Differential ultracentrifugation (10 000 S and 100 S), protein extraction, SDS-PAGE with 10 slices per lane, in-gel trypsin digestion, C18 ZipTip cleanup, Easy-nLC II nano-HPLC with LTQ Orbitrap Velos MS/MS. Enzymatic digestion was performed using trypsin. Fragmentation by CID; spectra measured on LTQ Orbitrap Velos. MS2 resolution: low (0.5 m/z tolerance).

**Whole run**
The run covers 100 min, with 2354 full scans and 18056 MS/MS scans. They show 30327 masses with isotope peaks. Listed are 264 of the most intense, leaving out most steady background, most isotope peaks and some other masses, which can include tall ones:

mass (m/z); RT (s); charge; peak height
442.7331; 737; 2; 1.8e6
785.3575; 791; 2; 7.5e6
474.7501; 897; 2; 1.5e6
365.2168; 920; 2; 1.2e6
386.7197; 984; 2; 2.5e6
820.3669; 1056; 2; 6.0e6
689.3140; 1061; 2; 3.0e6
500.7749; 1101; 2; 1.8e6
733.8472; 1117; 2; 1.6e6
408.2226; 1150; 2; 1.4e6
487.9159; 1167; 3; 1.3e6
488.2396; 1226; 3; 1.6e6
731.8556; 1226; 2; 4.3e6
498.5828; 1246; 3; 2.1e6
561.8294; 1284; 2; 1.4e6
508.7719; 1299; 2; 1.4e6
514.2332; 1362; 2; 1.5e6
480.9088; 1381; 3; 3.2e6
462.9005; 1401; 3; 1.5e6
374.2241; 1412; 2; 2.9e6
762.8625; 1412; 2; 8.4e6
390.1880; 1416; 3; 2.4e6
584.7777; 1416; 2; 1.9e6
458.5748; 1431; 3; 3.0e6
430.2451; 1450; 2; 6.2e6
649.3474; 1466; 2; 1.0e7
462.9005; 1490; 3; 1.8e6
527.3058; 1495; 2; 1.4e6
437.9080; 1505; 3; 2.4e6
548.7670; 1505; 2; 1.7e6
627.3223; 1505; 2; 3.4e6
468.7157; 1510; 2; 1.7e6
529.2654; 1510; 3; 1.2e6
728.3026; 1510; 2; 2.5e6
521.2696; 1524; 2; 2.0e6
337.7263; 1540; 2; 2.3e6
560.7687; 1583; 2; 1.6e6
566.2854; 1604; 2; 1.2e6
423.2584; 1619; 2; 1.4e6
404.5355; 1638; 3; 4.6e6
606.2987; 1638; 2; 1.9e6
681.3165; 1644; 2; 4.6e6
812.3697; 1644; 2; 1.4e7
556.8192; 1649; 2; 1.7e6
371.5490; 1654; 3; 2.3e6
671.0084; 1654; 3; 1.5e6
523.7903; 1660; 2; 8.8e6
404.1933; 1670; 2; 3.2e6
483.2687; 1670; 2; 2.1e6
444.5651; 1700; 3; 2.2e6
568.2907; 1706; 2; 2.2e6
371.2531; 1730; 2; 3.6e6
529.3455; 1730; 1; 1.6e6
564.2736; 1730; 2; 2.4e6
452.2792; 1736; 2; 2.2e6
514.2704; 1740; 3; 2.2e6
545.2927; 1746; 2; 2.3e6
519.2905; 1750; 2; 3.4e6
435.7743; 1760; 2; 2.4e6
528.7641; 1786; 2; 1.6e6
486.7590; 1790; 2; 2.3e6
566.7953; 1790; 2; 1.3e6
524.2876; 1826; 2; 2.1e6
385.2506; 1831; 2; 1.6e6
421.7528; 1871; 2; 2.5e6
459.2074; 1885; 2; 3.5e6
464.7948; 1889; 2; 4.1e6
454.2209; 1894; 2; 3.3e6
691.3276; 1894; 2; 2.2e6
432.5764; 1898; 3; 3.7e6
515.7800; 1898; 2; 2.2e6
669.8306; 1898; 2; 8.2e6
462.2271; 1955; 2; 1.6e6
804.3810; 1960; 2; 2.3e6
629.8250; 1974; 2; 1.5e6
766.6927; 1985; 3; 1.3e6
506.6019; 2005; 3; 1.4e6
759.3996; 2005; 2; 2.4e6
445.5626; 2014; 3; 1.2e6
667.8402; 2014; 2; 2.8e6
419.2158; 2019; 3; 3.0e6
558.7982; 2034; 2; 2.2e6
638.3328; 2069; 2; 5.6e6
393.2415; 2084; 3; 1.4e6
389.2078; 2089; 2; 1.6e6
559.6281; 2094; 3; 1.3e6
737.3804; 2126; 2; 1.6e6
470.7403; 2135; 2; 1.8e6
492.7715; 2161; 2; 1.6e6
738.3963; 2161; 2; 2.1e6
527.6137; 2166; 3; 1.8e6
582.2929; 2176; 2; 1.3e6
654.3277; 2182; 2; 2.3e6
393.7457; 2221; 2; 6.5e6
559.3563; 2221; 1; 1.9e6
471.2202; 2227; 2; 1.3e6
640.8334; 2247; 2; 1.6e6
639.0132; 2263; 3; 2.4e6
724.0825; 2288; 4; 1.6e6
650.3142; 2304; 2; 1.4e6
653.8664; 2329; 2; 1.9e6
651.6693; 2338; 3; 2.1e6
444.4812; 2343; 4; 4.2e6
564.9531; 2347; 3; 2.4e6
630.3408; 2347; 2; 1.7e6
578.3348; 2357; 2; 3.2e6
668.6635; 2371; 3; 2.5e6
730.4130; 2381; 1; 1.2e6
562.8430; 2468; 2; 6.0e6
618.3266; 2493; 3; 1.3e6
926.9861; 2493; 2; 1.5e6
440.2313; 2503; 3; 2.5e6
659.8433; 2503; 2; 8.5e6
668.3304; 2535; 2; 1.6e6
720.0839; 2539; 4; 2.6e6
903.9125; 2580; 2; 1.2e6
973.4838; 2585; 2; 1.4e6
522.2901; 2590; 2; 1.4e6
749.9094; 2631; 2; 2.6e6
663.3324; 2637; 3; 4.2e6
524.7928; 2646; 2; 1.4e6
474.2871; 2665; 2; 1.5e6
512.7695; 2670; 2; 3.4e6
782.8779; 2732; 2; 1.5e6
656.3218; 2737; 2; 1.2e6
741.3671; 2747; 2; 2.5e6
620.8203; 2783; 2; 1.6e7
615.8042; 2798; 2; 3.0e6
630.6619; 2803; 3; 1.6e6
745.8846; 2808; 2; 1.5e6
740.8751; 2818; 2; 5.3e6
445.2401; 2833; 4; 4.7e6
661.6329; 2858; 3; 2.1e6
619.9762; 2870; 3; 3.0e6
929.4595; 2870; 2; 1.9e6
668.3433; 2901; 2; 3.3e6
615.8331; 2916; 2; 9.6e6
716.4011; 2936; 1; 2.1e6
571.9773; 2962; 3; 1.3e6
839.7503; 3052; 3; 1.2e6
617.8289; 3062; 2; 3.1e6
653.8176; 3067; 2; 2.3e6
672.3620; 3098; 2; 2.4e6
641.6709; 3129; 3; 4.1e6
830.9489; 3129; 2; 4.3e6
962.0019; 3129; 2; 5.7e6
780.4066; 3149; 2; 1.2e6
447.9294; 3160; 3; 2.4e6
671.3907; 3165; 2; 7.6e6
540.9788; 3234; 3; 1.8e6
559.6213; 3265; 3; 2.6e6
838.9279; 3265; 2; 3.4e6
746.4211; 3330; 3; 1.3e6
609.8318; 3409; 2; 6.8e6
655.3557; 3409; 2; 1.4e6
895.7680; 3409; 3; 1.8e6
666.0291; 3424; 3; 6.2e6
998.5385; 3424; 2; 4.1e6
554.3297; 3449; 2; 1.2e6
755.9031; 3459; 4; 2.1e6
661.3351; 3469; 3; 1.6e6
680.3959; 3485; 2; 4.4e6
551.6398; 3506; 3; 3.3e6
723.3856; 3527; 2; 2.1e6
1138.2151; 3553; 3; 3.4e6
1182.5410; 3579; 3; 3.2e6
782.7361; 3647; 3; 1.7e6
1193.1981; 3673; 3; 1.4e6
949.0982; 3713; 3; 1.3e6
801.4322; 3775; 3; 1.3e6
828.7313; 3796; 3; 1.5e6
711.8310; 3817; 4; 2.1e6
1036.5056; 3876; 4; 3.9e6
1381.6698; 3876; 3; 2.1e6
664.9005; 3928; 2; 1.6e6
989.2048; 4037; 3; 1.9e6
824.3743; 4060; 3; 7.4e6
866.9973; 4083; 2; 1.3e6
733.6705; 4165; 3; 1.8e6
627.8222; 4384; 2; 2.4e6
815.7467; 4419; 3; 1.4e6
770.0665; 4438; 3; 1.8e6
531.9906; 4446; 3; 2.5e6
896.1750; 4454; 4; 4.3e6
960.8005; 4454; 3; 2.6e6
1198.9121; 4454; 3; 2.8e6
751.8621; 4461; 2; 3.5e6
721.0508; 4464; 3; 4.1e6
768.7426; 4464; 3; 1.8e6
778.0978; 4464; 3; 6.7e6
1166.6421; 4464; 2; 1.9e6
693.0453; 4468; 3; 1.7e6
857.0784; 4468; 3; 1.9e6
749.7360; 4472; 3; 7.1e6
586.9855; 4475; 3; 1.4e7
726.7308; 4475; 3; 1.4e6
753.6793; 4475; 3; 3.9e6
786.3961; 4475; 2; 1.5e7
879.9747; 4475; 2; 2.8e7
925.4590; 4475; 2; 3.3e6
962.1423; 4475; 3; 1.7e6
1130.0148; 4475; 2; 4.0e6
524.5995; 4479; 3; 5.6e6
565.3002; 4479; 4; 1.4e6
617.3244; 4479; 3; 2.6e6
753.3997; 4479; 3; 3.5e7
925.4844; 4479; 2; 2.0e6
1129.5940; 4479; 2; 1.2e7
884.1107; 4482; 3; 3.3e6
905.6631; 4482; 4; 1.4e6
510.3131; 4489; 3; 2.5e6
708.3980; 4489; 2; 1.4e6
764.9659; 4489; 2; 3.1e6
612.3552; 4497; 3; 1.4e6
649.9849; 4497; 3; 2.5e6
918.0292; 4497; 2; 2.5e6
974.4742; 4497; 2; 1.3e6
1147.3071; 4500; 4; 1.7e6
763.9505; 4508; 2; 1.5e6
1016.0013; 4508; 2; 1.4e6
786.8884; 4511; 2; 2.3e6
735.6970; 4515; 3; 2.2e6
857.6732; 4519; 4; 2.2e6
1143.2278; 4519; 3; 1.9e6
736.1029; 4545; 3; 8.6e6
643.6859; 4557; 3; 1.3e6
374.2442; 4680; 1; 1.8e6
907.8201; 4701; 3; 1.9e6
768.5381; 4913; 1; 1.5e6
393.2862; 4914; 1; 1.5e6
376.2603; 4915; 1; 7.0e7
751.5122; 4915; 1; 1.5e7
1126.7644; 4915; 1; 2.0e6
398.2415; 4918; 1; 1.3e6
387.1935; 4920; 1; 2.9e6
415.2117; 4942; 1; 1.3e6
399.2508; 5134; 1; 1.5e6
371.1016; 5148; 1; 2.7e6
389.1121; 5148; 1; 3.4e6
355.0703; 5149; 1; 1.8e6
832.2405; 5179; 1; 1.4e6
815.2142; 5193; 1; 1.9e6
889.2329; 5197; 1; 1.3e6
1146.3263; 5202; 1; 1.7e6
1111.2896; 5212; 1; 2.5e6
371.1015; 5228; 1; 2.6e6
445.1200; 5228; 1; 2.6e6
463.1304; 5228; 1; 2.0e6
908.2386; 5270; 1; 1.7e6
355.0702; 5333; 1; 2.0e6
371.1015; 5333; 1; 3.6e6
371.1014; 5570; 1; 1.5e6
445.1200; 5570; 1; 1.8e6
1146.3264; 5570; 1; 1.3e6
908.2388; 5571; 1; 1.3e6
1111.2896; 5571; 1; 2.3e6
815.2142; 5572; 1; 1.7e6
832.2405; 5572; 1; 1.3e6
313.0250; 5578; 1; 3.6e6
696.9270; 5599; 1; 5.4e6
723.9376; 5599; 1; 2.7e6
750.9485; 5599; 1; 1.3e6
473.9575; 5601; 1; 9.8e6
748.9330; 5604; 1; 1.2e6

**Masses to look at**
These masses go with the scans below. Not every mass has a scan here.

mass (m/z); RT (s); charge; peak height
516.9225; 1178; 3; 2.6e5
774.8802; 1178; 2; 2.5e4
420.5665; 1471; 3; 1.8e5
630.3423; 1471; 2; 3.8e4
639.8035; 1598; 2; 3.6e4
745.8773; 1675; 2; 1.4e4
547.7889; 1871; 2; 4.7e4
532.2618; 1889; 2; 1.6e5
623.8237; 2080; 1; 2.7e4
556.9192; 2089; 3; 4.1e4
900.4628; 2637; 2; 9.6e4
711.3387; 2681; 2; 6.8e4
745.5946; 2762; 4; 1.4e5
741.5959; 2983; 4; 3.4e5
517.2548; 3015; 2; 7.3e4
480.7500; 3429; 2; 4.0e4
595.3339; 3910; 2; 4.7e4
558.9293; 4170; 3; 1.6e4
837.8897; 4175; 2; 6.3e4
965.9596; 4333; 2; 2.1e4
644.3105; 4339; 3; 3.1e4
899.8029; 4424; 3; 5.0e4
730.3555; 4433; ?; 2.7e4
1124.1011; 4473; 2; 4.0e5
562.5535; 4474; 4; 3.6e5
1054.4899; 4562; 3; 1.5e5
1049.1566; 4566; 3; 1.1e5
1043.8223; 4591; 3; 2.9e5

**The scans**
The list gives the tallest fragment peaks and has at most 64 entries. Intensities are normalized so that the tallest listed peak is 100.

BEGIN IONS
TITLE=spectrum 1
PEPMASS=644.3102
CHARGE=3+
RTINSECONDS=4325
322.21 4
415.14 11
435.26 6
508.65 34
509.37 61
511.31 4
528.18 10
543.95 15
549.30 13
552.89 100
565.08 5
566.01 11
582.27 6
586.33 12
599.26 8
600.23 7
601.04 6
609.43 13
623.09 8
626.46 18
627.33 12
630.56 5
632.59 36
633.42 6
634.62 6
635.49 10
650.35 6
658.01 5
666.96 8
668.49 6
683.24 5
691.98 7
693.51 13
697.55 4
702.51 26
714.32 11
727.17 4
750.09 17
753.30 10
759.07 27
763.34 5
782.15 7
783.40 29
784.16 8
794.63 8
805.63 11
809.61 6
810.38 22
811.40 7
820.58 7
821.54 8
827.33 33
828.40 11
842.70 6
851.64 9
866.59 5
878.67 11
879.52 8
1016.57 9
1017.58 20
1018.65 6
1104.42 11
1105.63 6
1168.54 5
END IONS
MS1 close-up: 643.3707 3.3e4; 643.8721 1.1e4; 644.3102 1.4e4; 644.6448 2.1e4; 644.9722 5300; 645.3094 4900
Peak assignments:
m/z 322.21: y2
m/z 435.26: y3
m/z 549.30: y4
m/z 650.35: y5
m/z 763.34: y6
m/z 1104.42: y9
m/z 552.89: y9^2
m/z 609.43: y10^2
m/z 666.96: y11^2
m/z 702.51: y12^2
m/z 759.07: y13^2
m/z 794.63: y14^2
m/z 851.64: y15^2
m/z 415.14: b4
m/z 528.18: b5
m/z 599.26: b6
m/z 714.32: b7
m/z 827.33: b8
m/z 1168.54: b11
m/z 691.98: b13^2
m/z 805.63: b15^2
m/z 543.95: y9-H2O^2
m/z 693.51: y12-H2O^2
m/z 750.09: y13-H2O^2
m/z 511.31: b5-NH3
m/z 582.27: b6-NH3
m/z 810.38: b8-NH3
m/z 632.59: b12-H2O^2
m/z 811.40: b8-NH3 13C
m/z 828.40: b8 13C
Call: DNNALADIPEDLTNLM(+15.99)R
Assignment confidence: confident, 99%

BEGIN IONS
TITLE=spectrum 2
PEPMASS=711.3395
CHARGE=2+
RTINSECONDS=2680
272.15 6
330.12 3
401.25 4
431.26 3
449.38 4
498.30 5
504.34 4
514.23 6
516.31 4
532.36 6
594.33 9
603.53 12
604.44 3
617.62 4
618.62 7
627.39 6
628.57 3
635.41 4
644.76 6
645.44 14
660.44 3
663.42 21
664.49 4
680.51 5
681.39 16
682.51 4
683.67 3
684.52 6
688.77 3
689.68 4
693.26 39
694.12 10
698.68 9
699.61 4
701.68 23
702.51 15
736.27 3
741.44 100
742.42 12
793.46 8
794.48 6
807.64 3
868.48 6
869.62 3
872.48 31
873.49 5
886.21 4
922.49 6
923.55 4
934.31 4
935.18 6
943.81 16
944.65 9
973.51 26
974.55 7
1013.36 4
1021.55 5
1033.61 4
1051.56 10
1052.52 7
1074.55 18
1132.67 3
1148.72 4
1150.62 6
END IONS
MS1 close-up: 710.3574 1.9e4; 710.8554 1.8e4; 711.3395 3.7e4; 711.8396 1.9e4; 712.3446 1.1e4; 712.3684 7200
Peak assignments:
m/z 272.15: y2
m/z 401.25: y3
m/z 516.31: y4
m/z 741.44: y6
m/z 872.48: y7
m/z 973.51: y8
m/z 1074.55: y9
m/z 594.33: y10^2
m/z 449.38: b4
m/z 681.39: b6
m/z 1021.55: b9
m/z 1150.62: b10
m/z 498.30: y4-H2O
m/z 627.39: y5-NH3
m/z 431.26: b4-H2O
m/z 532.36: b5-H2O
m/z 663.42: b6-H2O
m/z 664.49: b6-H2O 13C
m/z 682.51: b6 13C
m/z 742.42: y6 13C
m/z 873.49: y7 13C
m/z 974.55: y8 13C
Call: FSLTTMPQDEPR
Assignment confidence: confident, 99%

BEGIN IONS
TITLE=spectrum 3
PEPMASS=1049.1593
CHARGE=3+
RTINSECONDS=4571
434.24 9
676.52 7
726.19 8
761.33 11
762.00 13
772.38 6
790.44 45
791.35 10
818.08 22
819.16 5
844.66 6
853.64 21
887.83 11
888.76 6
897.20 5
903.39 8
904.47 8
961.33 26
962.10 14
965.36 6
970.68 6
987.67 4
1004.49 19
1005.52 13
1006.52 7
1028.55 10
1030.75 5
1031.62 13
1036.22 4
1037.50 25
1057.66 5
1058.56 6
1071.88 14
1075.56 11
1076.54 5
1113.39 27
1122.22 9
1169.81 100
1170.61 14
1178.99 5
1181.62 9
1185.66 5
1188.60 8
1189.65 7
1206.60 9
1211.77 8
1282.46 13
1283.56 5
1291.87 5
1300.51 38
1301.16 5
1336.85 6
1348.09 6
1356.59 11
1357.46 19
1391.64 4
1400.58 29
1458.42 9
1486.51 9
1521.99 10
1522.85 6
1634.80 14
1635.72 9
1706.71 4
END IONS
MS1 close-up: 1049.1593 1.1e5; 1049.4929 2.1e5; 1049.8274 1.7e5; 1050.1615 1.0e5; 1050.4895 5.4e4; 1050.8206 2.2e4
Peak assignments:
m/z 434.24: y4
m/z 676.52: y6
m/z 790.44: y7
m/z 903.39: y8
m/z 1004.49: y9
m/z 1075.56: y10
m/z 1206.60: y11
m/z 965.36: b9
m/z 1181.62: b11
m/z 1282.46: b12
m/z 761.33: b15^2
m/z 1634.80: b16
m/z 818.08: b16^2
m/z 853.64: b17^2
m/z 897.20: b18^2
m/z 970.68: b19^2
m/z 1036.22: b20^2
m/z 1071.88: b21^2
m/z 1122.22: b22^2
m/z 1300.51: b25^2
m/z 1356.59: b26^2
m/z 1400.58: b27^2
m/z 1486.51: b29^2
m/z 772.38: y7-H2O
m/z 1057.66: y10-H2O
m/z 1058.56: y10-NH3
m/z 1188.60: y11-H2O
m/z 1031.62: y20-H2O^2
m/z 887.83: b18-H2O^2
m/z 1169.81: b23-H2O^2
m/z 791.35: y7 13C
m/z 1005.52: y9 13C
m/z 1076.54: y10 13C
m/z 1283.56: b12 13C
m/z 1635.72: b16 13C
Call: M(+15.99)GPGIMNTFTDTPAAIASFMATLNEISDGR
Assignment confidence: tentative, 50%
Could also be: MGPGIM(+15.99)NTFTDTPAAIASFMATLNEISDGR (tentative, 40%)

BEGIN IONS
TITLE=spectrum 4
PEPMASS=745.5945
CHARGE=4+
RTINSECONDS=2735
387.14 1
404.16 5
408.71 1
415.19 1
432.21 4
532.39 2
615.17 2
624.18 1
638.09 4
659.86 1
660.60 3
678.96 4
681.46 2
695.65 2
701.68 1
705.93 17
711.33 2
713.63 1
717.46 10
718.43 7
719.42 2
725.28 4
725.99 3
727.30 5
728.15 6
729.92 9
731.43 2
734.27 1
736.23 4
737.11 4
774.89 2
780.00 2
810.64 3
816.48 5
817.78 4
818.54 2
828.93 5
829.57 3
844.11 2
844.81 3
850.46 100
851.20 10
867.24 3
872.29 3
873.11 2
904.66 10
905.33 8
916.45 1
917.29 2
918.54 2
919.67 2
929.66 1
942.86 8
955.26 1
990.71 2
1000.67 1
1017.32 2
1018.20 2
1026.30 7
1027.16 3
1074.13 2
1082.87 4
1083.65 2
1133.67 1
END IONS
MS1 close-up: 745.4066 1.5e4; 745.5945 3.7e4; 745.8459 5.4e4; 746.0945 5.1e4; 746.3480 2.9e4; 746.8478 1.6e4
Peak assignments:
m/z 717.46: y7
m/z 816.48: y8
m/z 850.46: y24^3
m/z 904.66: y25^3
m/z 942.86: y26^3
m/z 432.21: b4
m/z 990.71: b18^2
Call: GPNYPNYAM(+15.99)NVGHQGEYAAIVGGAHYGR
Assignment confidence: confident, 98%

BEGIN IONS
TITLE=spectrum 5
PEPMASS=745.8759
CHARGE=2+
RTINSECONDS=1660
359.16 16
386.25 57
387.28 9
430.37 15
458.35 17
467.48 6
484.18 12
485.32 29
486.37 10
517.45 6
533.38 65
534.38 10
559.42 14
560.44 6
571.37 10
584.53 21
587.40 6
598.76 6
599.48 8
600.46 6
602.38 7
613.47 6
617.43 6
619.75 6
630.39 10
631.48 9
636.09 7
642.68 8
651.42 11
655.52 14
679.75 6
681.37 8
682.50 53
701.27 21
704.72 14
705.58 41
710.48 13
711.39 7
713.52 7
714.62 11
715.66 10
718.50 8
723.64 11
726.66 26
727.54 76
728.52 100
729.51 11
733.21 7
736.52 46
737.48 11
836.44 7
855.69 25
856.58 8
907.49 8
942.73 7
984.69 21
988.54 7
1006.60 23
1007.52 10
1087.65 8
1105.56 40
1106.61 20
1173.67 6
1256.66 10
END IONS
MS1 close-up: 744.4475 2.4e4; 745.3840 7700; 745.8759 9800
Peak assignments:
m/z 386.25: y4
m/z 485.32: y5
m/z 584.53: y6
m/z 655.52: y7
m/z 726.66: y8
m/z 855.69: y9
m/z 984.69: y10
m/z 836.44: b8
m/z 907.49: b9
m/z 1006.60: b10
m/z 1105.56: b11
m/z 467.48: y5-H2O
m/z 988.54: b10-H2O
m/z 1087.65: b11-H2O
m/z 1256.66: y13 or b13-NH3
m/z 736.52: parent-H2O^2
m/z 387.28: y4 13C
m/z 486.37: y5 13C
m/z 856.58: y9 13C
m/z 1007.52: b10 13C
m/z 1106.61: b11 13C
Call: YAGSQEEAAVVPAAK
Assignment confidence: confident, 99%

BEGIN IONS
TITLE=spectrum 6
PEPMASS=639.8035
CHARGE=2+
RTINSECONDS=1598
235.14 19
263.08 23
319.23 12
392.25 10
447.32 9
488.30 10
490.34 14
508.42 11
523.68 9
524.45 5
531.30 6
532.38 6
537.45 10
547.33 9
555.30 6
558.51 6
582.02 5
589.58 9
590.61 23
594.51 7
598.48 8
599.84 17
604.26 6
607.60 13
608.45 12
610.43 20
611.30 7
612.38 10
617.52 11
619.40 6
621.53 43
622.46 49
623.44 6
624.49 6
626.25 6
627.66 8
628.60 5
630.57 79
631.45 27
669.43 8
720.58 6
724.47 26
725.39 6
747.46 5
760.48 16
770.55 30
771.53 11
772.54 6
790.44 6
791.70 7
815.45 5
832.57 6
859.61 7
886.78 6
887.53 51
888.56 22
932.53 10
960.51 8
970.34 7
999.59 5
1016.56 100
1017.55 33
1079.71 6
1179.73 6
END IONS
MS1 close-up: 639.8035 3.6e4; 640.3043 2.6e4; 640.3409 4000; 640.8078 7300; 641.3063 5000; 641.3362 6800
Peak assignments:
m/z 319.23: y3
m/z 447.32: y4
m/z 610.43: y5
m/z 724.47: y6
m/z 887.53: y7
m/z 1016.56: y8
m/z 1179.73: y9
m/z 590.61: y9^2
m/z 263.08: b2
m/z 392.25: b3
m/z 555.30: b4
m/z 669.43: b5
m/z 832.57: b6
m/z 960.51: b7
m/z 999.59: y8-NH3
m/z 537.45: b4-H2O
m/z 815.45: b6-NH3
m/z 235.14: a2
m/z 932.53: a7
m/z 630.57: parent-H2O^2
m/z 611.30: y5 13C
m/z 725.39: y6 13C
m/z 888.56: y7 13C
m/z 1017.55: y8 13C
Call: VYEYNYQATK
Assignment confidence: confident, 99%

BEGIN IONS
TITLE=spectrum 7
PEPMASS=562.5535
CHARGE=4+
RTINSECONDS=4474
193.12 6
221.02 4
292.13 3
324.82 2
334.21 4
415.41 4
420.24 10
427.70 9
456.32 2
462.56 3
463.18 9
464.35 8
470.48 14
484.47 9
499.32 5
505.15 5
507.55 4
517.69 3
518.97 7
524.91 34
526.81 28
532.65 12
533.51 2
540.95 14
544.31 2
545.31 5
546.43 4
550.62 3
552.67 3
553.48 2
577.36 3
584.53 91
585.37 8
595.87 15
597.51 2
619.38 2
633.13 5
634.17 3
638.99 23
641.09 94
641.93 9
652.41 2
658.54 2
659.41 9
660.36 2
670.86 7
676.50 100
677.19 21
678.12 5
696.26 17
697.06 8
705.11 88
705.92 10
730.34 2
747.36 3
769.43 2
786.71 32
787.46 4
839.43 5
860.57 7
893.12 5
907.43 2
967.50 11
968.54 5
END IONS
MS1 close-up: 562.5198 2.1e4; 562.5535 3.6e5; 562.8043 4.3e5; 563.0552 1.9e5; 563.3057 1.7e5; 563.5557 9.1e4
Peak assignments:
m/z 860.57: y7
m/z 584.53: y10^2
m/z 641.09: y11^2
m/z 427.70: y11^3
m/z 705.11: y12^2
m/z 470.48: y12^3
m/z 786.71: y13^2
m/z 524.91: y13^3
m/z 893.12: y15^2
m/z 595.87: y15^3
m/z 638.99: y16^3
m/z 221.02: b2
m/z 334.21: b3
m/z 463.18: b4
m/z 577.36: b5
m/z 839.43: b7
m/z 420.24: b7^2
m/z 967.50: b8
m/z 484.47: b8^2
m/z 540.95: b9^2
m/z 659.41: b6-NH3
m/z 193.12: a2
m/z 676.50: b6 or y17^3
m/z 660.36: b6-NH3 13C
m/z 968.54: b8 13C
Call: GYLENVYQIGLHPLTNFLR
Assignment confidence: confident, 99%

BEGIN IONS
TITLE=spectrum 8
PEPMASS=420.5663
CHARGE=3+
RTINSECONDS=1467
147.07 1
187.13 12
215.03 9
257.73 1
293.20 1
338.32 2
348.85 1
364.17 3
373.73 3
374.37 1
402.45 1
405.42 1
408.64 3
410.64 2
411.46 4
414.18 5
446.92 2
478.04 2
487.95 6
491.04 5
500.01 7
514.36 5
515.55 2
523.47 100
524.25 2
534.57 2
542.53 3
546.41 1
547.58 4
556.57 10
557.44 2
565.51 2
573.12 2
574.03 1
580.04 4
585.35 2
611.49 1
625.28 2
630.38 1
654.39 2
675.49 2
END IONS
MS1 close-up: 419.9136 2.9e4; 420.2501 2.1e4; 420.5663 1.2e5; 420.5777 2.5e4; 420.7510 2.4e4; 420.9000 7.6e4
Peak assignments:
m/z 487.95: y9^2
m/z 523.47: y10^2
m/z 580.04: y11^2
m/z 215.03: b2
m/z 514.36: y10-H2O^2
m/z 187.13: a2
Call: TLAGEGIDVEKK
Assignment confidence: fairly confident, 85%

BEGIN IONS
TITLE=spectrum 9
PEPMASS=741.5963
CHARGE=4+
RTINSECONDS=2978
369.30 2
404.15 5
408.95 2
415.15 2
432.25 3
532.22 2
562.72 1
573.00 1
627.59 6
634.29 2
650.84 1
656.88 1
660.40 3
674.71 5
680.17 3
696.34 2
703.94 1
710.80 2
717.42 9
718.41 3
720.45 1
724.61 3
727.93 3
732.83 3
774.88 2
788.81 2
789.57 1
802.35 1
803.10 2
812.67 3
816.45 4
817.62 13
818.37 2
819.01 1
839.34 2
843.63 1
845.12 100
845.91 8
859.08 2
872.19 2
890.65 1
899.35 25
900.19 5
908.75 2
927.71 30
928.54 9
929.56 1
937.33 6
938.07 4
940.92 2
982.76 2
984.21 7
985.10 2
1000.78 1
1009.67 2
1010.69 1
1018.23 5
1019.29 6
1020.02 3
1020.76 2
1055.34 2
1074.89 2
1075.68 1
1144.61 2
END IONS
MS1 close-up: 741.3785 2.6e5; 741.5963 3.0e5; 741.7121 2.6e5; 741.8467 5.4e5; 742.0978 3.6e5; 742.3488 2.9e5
Against scan 4, the neutral mass is about 15.99 Da lighter. Shared peaks include that scan's b4, y7 and y8. Moved by the same mass, divided by the ion's charge: that scan's y24^3 to 845.12, y25^3 to 899.35.
Peak assignments:
m/z 660.40: y6
m/z 717.42: y7
m/z 816.45: y8
m/z 845.12: y24^3
m/z 899.35: y25^3
m/z 432.25: b4
m/z 1018.23: b19^2
m/z 718.41: y7 13C
Call: GPNYPNYAMNVGHQGEYAAIVGGAHYGR
Assignment confidence: confident, 99%

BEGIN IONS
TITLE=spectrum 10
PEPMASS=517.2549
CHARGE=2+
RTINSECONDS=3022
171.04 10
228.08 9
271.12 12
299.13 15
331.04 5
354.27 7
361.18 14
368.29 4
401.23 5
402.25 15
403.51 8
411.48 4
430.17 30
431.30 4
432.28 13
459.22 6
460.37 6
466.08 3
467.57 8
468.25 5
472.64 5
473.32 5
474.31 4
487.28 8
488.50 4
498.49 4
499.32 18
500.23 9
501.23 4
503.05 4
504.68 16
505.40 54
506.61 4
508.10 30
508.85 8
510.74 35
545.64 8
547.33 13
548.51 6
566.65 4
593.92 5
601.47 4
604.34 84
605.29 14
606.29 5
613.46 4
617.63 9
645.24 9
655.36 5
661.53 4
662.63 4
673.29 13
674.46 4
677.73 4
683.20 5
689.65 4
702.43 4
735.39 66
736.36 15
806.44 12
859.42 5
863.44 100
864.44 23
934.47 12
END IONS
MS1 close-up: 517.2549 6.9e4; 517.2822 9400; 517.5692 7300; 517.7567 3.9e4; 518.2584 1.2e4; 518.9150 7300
Peak assignments:
m/z 361.18: y2
m/z 547.33: y3
m/z 604.34: y4
m/z 735.39: y5
m/z 368.29: y5^2
m/z 806.44: y6
m/z 863.44: y7
m/z 432.28: y7^2
m/z 934.47: y8
m/z 171.04: b2
m/z 228.08: b3
m/z 299.13: b4
m/z 430.17: b5
m/z 487.28: b6
m/z 673.29: b7
m/z 859.42: b8
m/z 655.36: b7-H2O
m/z 402.25: a5
m/z 508.10: parent-H2O^2
m/z 431.30: b5 13C
m/z 548.51: y3 13C
m/z 605.29: y4 13C
m/z 674.46: b7 13C
m/z 736.36: y5 13C
m/z 864.44: y7 13C
Call: VAGAMGWWR
Assignment confidence: confident, 99%

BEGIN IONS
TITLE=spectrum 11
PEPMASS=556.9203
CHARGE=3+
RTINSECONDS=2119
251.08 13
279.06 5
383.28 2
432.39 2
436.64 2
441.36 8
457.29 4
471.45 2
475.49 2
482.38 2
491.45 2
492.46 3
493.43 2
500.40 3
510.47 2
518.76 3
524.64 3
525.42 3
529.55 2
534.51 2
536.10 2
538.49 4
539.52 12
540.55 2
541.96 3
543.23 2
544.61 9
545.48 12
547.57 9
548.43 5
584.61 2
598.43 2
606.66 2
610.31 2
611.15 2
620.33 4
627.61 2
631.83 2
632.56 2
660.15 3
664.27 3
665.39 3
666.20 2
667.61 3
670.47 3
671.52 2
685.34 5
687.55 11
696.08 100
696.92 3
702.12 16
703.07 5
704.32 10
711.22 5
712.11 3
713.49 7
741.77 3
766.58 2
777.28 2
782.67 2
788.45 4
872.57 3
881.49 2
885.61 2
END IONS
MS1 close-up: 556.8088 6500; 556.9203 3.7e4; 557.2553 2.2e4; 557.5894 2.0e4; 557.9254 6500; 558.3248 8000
Peak assignments:
m/z 457.29: y3
m/z 670.47: y5
m/z 441.36: y7^2
m/z 667.61: y11^2
m/z 696.08: y12^2
m/z 788.45: b7
m/z 885.61: b8
m/z 500.40: b9^2
m/z 251.08: a2
Call: DYGAHPFPNNVM(+15.99)YK
Assignment confidence: confident, 99%

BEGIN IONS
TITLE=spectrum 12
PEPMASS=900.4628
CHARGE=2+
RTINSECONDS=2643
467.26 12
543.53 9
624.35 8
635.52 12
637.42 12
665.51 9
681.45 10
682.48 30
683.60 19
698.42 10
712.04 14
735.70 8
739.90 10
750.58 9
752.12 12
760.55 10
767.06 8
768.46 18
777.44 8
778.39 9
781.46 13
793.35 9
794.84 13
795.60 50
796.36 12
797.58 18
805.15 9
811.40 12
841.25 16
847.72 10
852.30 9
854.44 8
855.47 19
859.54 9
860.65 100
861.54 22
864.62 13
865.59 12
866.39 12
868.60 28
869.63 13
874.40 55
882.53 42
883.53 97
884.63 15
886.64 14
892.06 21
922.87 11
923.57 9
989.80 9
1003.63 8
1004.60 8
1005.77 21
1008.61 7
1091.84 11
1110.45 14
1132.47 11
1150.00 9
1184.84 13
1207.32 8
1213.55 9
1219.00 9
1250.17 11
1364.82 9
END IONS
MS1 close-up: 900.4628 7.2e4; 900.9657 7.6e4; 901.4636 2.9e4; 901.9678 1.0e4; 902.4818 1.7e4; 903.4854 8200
Peak assignments: none made
Call: none found

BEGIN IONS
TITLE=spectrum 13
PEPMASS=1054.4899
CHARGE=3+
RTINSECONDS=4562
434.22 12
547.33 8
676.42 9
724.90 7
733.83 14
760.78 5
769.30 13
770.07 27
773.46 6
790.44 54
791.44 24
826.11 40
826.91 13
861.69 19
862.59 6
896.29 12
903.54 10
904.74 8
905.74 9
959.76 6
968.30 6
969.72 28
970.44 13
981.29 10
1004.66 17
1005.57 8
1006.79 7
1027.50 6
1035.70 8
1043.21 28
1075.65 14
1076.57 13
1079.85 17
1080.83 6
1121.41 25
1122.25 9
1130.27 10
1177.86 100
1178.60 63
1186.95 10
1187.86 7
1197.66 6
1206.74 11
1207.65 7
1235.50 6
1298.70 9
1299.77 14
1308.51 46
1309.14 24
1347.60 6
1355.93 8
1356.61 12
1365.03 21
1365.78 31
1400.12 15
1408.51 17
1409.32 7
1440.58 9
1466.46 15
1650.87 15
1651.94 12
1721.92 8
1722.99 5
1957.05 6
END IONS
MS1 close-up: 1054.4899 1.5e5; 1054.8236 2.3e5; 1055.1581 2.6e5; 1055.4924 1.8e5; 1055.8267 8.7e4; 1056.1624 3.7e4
Peak assignments:
m/z 434.22: y4
m/z 547.33: y5
m/z 676.42: y6
m/z 790.44: y7
m/z 903.54: y8
m/z 1004.66: y9
m/z 1075.65: y10
m/z 1206.74: y11
m/z 1197.66: b11
m/z 1298.70: b12
m/z 769.30: b15^2
m/z 1650.87: b16
m/z 826.11: b16^2
m/z 1721.92: b17
m/z 861.69: b17^2
m/z 1079.85: b21^2
m/z 1130.27: b22^2
m/z 1186.95: b23^2
m/z 1308.51: b25^2
m/z 1365.03: b26^2
m/z 1408.51: b27^2
m/z 773.46: y7-NH3
m/z 896.29: b18-H2O^2
m/z 969.72: b19-H2O^2
m/z 1177.86: b23-H2O^2
m/z 1355.93: b26-H2O^2
m/z 791.44: y7 13C
m/z 1005.57: y9 13C
m/z 1207.65: y11 13C
m/z 1651.94: b16 13C
m/z 1722.99: b17 13C
Call: M(+15.99)GPGIM(+15.99)NTFTDTPAAIASFMATLNEISDGR
Assignment confidence: fairly confident, 90%

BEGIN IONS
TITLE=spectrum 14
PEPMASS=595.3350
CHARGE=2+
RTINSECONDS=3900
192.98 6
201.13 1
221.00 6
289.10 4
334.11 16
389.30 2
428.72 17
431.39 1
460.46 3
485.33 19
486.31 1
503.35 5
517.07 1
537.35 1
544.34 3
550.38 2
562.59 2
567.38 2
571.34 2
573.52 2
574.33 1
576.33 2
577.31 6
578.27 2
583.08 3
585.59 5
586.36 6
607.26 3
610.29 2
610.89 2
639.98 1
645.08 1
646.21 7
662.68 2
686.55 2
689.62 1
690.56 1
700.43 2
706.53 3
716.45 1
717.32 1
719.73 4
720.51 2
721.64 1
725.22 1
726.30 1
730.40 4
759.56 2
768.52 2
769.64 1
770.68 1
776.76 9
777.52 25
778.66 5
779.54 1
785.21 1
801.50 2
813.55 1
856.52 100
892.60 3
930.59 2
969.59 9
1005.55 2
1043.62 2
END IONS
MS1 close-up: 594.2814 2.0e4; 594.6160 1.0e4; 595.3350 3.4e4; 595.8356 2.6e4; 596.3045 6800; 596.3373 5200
Peak assignments:
m/z 460.46: y4
m/z 759.56: y6
m/z 856.52: y7
m/z 428.72: y7^2
m/z 969.59: y8
m/z 485.33: y8^2
m/z 221.00: b2
m/z 334.11: b3
m/z 544.34: b5
m/z 730.40: b6
m/z 801.50: b7
m/z 1043.62: b9
m/z 192.98: a2
m/z 586.36: parent-H2O^2
Call: GYLPLWAEIK
Assignment confidence: confident, 99%

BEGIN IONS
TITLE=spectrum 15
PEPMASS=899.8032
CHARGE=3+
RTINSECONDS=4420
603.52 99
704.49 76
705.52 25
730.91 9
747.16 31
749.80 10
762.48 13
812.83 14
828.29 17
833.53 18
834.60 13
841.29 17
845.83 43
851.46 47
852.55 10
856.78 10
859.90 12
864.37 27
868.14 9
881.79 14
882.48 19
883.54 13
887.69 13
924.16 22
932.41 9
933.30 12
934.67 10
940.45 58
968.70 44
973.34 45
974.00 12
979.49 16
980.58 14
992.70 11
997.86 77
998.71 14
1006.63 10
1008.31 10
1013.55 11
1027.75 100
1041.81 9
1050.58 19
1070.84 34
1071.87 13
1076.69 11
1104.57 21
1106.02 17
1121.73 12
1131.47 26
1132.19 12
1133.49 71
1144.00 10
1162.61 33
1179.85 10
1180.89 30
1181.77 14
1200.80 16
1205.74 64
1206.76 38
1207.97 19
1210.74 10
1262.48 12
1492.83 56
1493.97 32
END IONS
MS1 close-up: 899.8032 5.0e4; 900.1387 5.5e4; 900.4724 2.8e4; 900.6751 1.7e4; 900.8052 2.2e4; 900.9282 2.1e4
Peak assignments:
m/z 704.49: y6
m/z 851.46: y7
m/z 979.49: y8
m/z 1205.74: y10
m/z 603.52: y10^2
m/z 749.80: y12^2
m/z 934.67: y15^2
m/z 1106.02: y18^2
m/z 1200.80: b11
m/z 1492.83: b13
m/z 747.16: b13^2
m/z 859.90: b15^2
m/z 924.16: b16^2
m/z 997.86: b17^2
m/z 1131.47: b20^2
m/z 1180.89: b21^2
m/z 1262.48: b22^2
m/z 833.53: y7-H2O
m/z 705.52: y6 13C
m/z 852.55: y7 13C
m/z 1206.76: y10 13C
m/z 1493.97: b13 13C
Call: IAVGFNLDKIEYEPEQFPGLVYR
Assignment confidence: confident, 99%

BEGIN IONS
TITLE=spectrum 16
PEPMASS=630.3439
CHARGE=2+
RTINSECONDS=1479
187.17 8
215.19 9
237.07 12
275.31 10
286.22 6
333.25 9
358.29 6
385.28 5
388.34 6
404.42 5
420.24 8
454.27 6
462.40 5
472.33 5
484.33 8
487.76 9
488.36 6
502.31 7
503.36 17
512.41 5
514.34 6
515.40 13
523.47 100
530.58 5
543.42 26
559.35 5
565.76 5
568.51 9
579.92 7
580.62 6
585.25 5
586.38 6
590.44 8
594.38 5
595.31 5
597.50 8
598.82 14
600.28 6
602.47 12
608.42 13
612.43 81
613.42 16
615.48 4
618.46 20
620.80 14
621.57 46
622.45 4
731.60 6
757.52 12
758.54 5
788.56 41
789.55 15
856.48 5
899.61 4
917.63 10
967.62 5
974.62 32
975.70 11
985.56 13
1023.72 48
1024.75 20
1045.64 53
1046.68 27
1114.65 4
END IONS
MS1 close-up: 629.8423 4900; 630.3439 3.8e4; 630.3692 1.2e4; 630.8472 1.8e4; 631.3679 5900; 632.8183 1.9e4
The same neutral mass as scan 8, in a different charge state and at about the same time. The peaks in common include scan 8's b2, y9^2, y10^2 and y11^2.
Peak assignments:
m/z 275.31: y2
m/z 404.42: y3
m/z 503.36: y4
m/z 618.46: y5
m/z 731.60: y6
m/z 788.56: y7
m/z 917.63: y8
m/z 974.62: y9
m/z 487.76: y9^2
m/z 1045.64: y10
m/z 523.47: y10^2
m/z 579.92: y11^2
m/z 215.19: b2
m/z 286.22: b3
m/z 472.33: b5
m/z 757.52: b8
m/z 856.48: b9
m/z 985.56: b10
m/z 899.61: y8-H2O
m/z 454.27: b5-H2O
m/z 967.62: b10-H2O
m/z 187.17: a2
m/z 621.57: parent-H2O^2
m/z 758.54: b8 13C
m/z 789.55: y7 13C
m/z 975.70: y9 13C
m/z 1046.68: y10 13C
Call: TLAGEGIDVEKK
Assignment confidence: confident, 99%

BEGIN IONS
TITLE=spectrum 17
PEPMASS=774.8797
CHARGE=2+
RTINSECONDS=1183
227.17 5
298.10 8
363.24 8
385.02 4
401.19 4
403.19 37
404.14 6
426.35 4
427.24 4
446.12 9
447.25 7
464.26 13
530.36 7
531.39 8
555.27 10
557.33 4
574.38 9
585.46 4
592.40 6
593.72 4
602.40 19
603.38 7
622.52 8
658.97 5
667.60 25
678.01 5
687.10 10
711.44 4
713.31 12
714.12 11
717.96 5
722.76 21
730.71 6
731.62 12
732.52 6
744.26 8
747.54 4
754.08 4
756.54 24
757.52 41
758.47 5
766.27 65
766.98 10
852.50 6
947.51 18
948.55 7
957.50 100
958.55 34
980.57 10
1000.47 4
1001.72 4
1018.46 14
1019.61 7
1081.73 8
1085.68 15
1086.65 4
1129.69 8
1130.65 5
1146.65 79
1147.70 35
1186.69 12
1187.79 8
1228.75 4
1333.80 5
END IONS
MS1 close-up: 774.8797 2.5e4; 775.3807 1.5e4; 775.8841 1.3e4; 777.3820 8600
Peak assignments:
m/z 403.19: y4
m/z 531.39: y5
m/z 602.40: y6
m/z 957.50: y9
m/z 1085.68: y10
m/z 1186.69: y11
m/z 1333.80: y12
m/z 667.60: y12^2
m/z 717.96: y13^2
m/z 363.24: b3
m/z 464.26: b4
m/z 592.40: b5
m/z 947.51: b8
m/z 1018.46: b9
m/z 1146.65: b10
m/z 622.52: b11^2
m/z 687.10: b12^2
m/z 446.12: b4-H2O
m/z 574.38: b5-H2O
m/z 1000.47: b9-H2O
m/z 1129.69: b10-NH3
m/z 766.27: parent-H2O^2
m/z 404.14: y4 13C
m/z 603.38: y6 13C
m/z 948.55: b8 13C
m/z 958.55: y9 13C
m/z 1019.61: b9 13C
m/z 1086.65: y10 13C
m/z 1130.65: b10-NH3 13C
m/z 1147.70: b10 13C
m/z 1187.79: y11 13C
Call: NTFTKPEEAKPEAS
Assignment confidence: confident, 99%

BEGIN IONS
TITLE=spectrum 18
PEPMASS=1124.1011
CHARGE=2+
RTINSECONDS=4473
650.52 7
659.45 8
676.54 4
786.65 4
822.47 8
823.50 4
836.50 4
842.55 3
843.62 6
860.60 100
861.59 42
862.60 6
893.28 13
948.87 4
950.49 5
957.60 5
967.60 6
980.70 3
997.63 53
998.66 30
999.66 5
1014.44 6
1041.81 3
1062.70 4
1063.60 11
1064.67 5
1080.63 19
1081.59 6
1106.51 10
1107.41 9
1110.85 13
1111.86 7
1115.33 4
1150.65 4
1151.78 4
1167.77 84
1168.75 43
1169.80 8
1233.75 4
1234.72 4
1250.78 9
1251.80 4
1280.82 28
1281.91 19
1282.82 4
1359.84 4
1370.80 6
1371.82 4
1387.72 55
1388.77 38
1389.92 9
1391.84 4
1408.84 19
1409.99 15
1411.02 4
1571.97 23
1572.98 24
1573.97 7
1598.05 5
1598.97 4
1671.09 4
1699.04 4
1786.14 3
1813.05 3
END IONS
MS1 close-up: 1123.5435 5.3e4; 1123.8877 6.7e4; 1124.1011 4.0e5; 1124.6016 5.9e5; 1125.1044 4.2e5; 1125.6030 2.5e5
The same neutral mass as scan 7, at another charge and at about the same time. Recurring here: scan 7's b8, y7, y13^2 and y15^2.
Peak assignments:
m/z 650.52: y5
m/z 860.60: y7
m/z 997.63: y8
m/z 1110.85: y9
m/z 1167.77: y10
m/z 1280.82: y11
m/z 1408.84: y12
m/z 1571.97: y13
m/z 786.65: y13^2
m/z 1671.09: y14
m/z 893.28: y15^2
m/z 957.60: y16^2
m/z 676.54: b6
m/z 967.60: b8
m/z 1080.63: b9
m/z 1250.78: b11
m/z 1387.72: b12
m/z 1598.05: b14
m/z 1699.04: b15
m/z 1813.05: b16
m/z 842.55: y7-H2O
m/z 843.62: y7-NH3
m/z 1150.65: y10-NH3
m/z 1391.84: y12-NH3
m/z 659.45: b6-NH3
m/z 822.47: b7-NH3
m/z 950.49: b8-NH3
m/z 1062.70: b9-H2O
m/z 1063.60: b9-NH3
m/z 1233.75: b11-NH3
m/z 1370.80: b12-NH3
m/z 1359.84: a12
m/z 1115.33: parent-H2O^2
m/z 823.50: b7-NH3 13C
m/z 861.59: y7 13C
m/z 998.66: y8 13C
m/z 1064.67: b9-NH3 13C
m/z 1081.59: b9 13C
m/z 1111.86: y9 13C
m/z 1168.75: y10 13C
m/z 1234.72: b11-NH3 13C
m/z 1251.80: b11 13C
m/z 1281.91: y11 13C
m/z 1371.82: b12-NH3 13C
m/z 1388.77: b12 13C
m/z 1409.99: y12 13C
m/z 1572.98: y13 13C
m/z 1598.97: b14 13C
Call: GYLENVYQIGLHPLTNFLR
Assignment confidence: confident, 99%

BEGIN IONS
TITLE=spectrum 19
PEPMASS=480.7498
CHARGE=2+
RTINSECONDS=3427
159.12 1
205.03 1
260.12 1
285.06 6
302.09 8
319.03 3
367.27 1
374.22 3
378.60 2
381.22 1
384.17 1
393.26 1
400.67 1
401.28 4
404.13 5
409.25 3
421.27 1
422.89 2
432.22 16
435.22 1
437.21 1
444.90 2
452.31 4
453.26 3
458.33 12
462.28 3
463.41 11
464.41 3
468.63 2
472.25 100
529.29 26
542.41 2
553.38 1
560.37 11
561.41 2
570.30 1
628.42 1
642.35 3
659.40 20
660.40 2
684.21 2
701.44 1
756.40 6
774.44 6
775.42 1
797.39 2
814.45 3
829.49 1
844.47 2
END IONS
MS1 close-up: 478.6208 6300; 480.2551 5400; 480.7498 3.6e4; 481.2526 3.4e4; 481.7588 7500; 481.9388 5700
Peak assignments:
m/z 374.22: y3
m/z 560.37: y4
m/z 659.40: y5
m/z 774.44: y6
m/z 302.09: b2
m/z 401.28: b3
m/z 814.45: b6
m/z 642.35: y5-NH3
m/z 756.40: y6-H2O
m/z 285.06: b2-NH3
m/z 684.21: b5-NH3
m/z 797.39: b6-NH3
m/z 561.41: y4 13C
m/z 660.40: y5 13C
m/z 775.42: y6 13C
Call: WDVWNIK
Assignment confidence: confident, 98%

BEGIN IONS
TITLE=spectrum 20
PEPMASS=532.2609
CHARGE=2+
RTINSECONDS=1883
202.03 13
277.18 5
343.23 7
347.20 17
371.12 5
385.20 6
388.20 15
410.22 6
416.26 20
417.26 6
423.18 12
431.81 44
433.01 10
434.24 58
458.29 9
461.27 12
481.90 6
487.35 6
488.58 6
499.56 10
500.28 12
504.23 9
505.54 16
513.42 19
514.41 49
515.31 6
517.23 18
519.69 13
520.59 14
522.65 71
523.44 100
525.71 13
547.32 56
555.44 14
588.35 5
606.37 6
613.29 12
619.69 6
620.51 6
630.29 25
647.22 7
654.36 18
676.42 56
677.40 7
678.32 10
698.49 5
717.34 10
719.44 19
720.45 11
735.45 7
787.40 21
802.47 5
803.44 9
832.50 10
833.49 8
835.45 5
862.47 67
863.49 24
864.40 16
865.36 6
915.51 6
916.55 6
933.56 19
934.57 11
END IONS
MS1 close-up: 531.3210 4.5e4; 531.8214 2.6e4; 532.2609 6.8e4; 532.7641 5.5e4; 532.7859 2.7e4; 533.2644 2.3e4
Peak assignments:
m/z 347.20: y3
m/z 434.24: y4
m/z 547.32: y5
m/z 676.42: y6
m/z 862.47: y7
m/z 431.81: y7^2
m/z 202.03: b2
m/z 388.20: b3
m/z 517.23: b4
m/z 630.29: b5
m/z 717.34: b6
m/z 416.26: y4-H2O
m/z 371.12: b3-NH3
m/z 500.28: b4-NH3
m/z 613.29: b5-NH3
m/z 523.44: parent-H2O^2
m/z 677.40: y6 13C
m/z 863.49: y7 13C
Call: SNWELSTAR
Assignment confidence: confident, 99%

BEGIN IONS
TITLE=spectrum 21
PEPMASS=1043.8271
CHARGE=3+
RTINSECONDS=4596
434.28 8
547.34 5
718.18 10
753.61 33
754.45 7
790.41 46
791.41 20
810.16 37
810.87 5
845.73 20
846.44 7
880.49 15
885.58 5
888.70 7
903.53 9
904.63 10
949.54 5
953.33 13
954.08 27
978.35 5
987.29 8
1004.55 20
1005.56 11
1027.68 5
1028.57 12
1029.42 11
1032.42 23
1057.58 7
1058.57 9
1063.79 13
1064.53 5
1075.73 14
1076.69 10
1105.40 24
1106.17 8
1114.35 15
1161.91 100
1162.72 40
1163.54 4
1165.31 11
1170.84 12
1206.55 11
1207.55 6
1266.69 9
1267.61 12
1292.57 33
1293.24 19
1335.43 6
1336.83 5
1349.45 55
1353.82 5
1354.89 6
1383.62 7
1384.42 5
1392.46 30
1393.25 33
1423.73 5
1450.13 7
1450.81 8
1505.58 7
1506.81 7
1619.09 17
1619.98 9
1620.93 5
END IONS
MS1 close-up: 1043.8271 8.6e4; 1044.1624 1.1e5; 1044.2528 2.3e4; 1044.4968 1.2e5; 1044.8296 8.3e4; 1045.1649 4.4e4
Relative to scan 13, this peptide measures about 31.99 Da lighter. Recurring here: that scan's y4, y5, y7, y8, y9, y10 and y11. Shifted by that mass, divided by the ion's charge: that scan's b12 to 1266.69, b15^2 to 753.61, b16 to 1619.09, b16^2 to 810.16, b17^2 to 845.73.
Peak assignments:
m/z 434.28: y4
m/z 547.34: y5
m/z 790.41: y7
m/z 903.53: y8
m/z 1004.55: y9
m/z 1075.73: y10
m/z 1206.55: y11
m/z 1353.82: y12
m/z 949.54: b9
m/z 1266.69: b12
m/z 718.18: b14^2
m/z 1505.58: b15
m/z 753.61: b15^2
m/z 1619.09: b16
m/z 810.16: b16^2
m/z 845.73: b17^2
m/z 1063.79: b21^2
m/z 1114.35: b22^2
m/z 1170.84: b23^2
m/z 1292.57: b25^2
m/z 1392.46: b27^2
m/z 885.58: y8-H2O
m/z 1057.58: y10-H2O
m/z 1058.57: y10-NH3
m/z 1336.83: y12-NH3
m/z 1423.73: y13-NH3
m/z 1105.40: b22-H2O^2
m/z 1161.91: b23-H2O^2
m/z 1032.42: b10-H2O or y20-NH3^2
m/z 791.41: y7 13C
m/z 1005.56: y9 13C
m/z 1076.69: y10 13C
m/z 1207.55: y11 13C
m/z 1619.98: b16 13C
Call: MGPGIMNTFTDTPAAIASFMATLNEISDGR
Assignment confidence: fairly confident, 90%

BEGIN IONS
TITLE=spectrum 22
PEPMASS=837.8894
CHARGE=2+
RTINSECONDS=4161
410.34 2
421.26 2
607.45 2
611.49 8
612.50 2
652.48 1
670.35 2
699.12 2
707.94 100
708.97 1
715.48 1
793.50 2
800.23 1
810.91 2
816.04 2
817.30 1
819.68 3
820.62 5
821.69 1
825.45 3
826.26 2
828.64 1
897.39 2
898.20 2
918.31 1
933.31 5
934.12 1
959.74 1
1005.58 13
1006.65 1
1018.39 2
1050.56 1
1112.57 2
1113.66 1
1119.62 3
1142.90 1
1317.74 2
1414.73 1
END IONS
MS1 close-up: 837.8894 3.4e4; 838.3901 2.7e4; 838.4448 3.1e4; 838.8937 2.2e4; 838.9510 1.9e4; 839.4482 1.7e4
Peak assignments:
m/z 607.45: y4
m/z 793.50: y5
m/z 1005.58: y7
m/z 1119.62: y8
m/z 1317.74: y10
m/z 707.94: y11^2
m/z 670.35: b6
m/z 699.12: y11-H2O^2
m/z 1006.65: y7 13C
Call: EMPPTNPDWWFVR
Assignment confidence: confident, 99%

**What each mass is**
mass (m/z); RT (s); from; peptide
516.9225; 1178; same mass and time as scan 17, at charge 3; NTFTKPEEAKPEAS
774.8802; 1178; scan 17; NTFTKPEEAKPEAS
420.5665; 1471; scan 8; TLAGEGIDVEKK
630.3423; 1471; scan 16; TLAGEGIDVEKK
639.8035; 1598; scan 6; VYEYNYQATK
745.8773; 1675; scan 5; YAGSQEEAAVVPAAK
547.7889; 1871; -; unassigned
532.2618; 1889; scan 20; SNWELSTAR
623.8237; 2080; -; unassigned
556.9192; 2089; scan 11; DYGAHPFPNNVM(+15.99)YK
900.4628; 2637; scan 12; unassigned
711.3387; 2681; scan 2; FSLTTMPQDEPR
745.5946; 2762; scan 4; GPNYPNYAM(+15.99)NVGHQGEYAAIVGGAHYGR
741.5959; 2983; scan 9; GPNYPNYAMNVGHQGEYAAIVGGAHYGR
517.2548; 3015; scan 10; VAGAMGWWR
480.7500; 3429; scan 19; WDVWNIK
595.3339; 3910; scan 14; GYLPLWAEIK
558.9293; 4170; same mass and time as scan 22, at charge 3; EMPPTNPDWWFVR
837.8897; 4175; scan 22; EMPPTNPDWWFVR
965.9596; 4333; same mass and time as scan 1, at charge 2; DNNALADIPEDLTNLM(+15.99)R
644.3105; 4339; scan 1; DNNALADIPEDLTNLM(+15.99)R
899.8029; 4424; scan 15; IAVGFNLDKIEYEPEQFPGLVYR
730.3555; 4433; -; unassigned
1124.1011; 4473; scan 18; GYLENVYQIGLHPLTNFLR
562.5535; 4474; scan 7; GYLENVYQIGLHPLTNFLR
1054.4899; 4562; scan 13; M(+15.99)GPGIM(+15.99)NTFTDTPAAIASFMATLNEISDGR
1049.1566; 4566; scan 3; M(+15.99)GPGIMNTFTDTPAAIASFMATLNEISDGR (site uncertain)
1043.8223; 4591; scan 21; MGPGIMNTFTDTPAAIASFMATLNEISDGR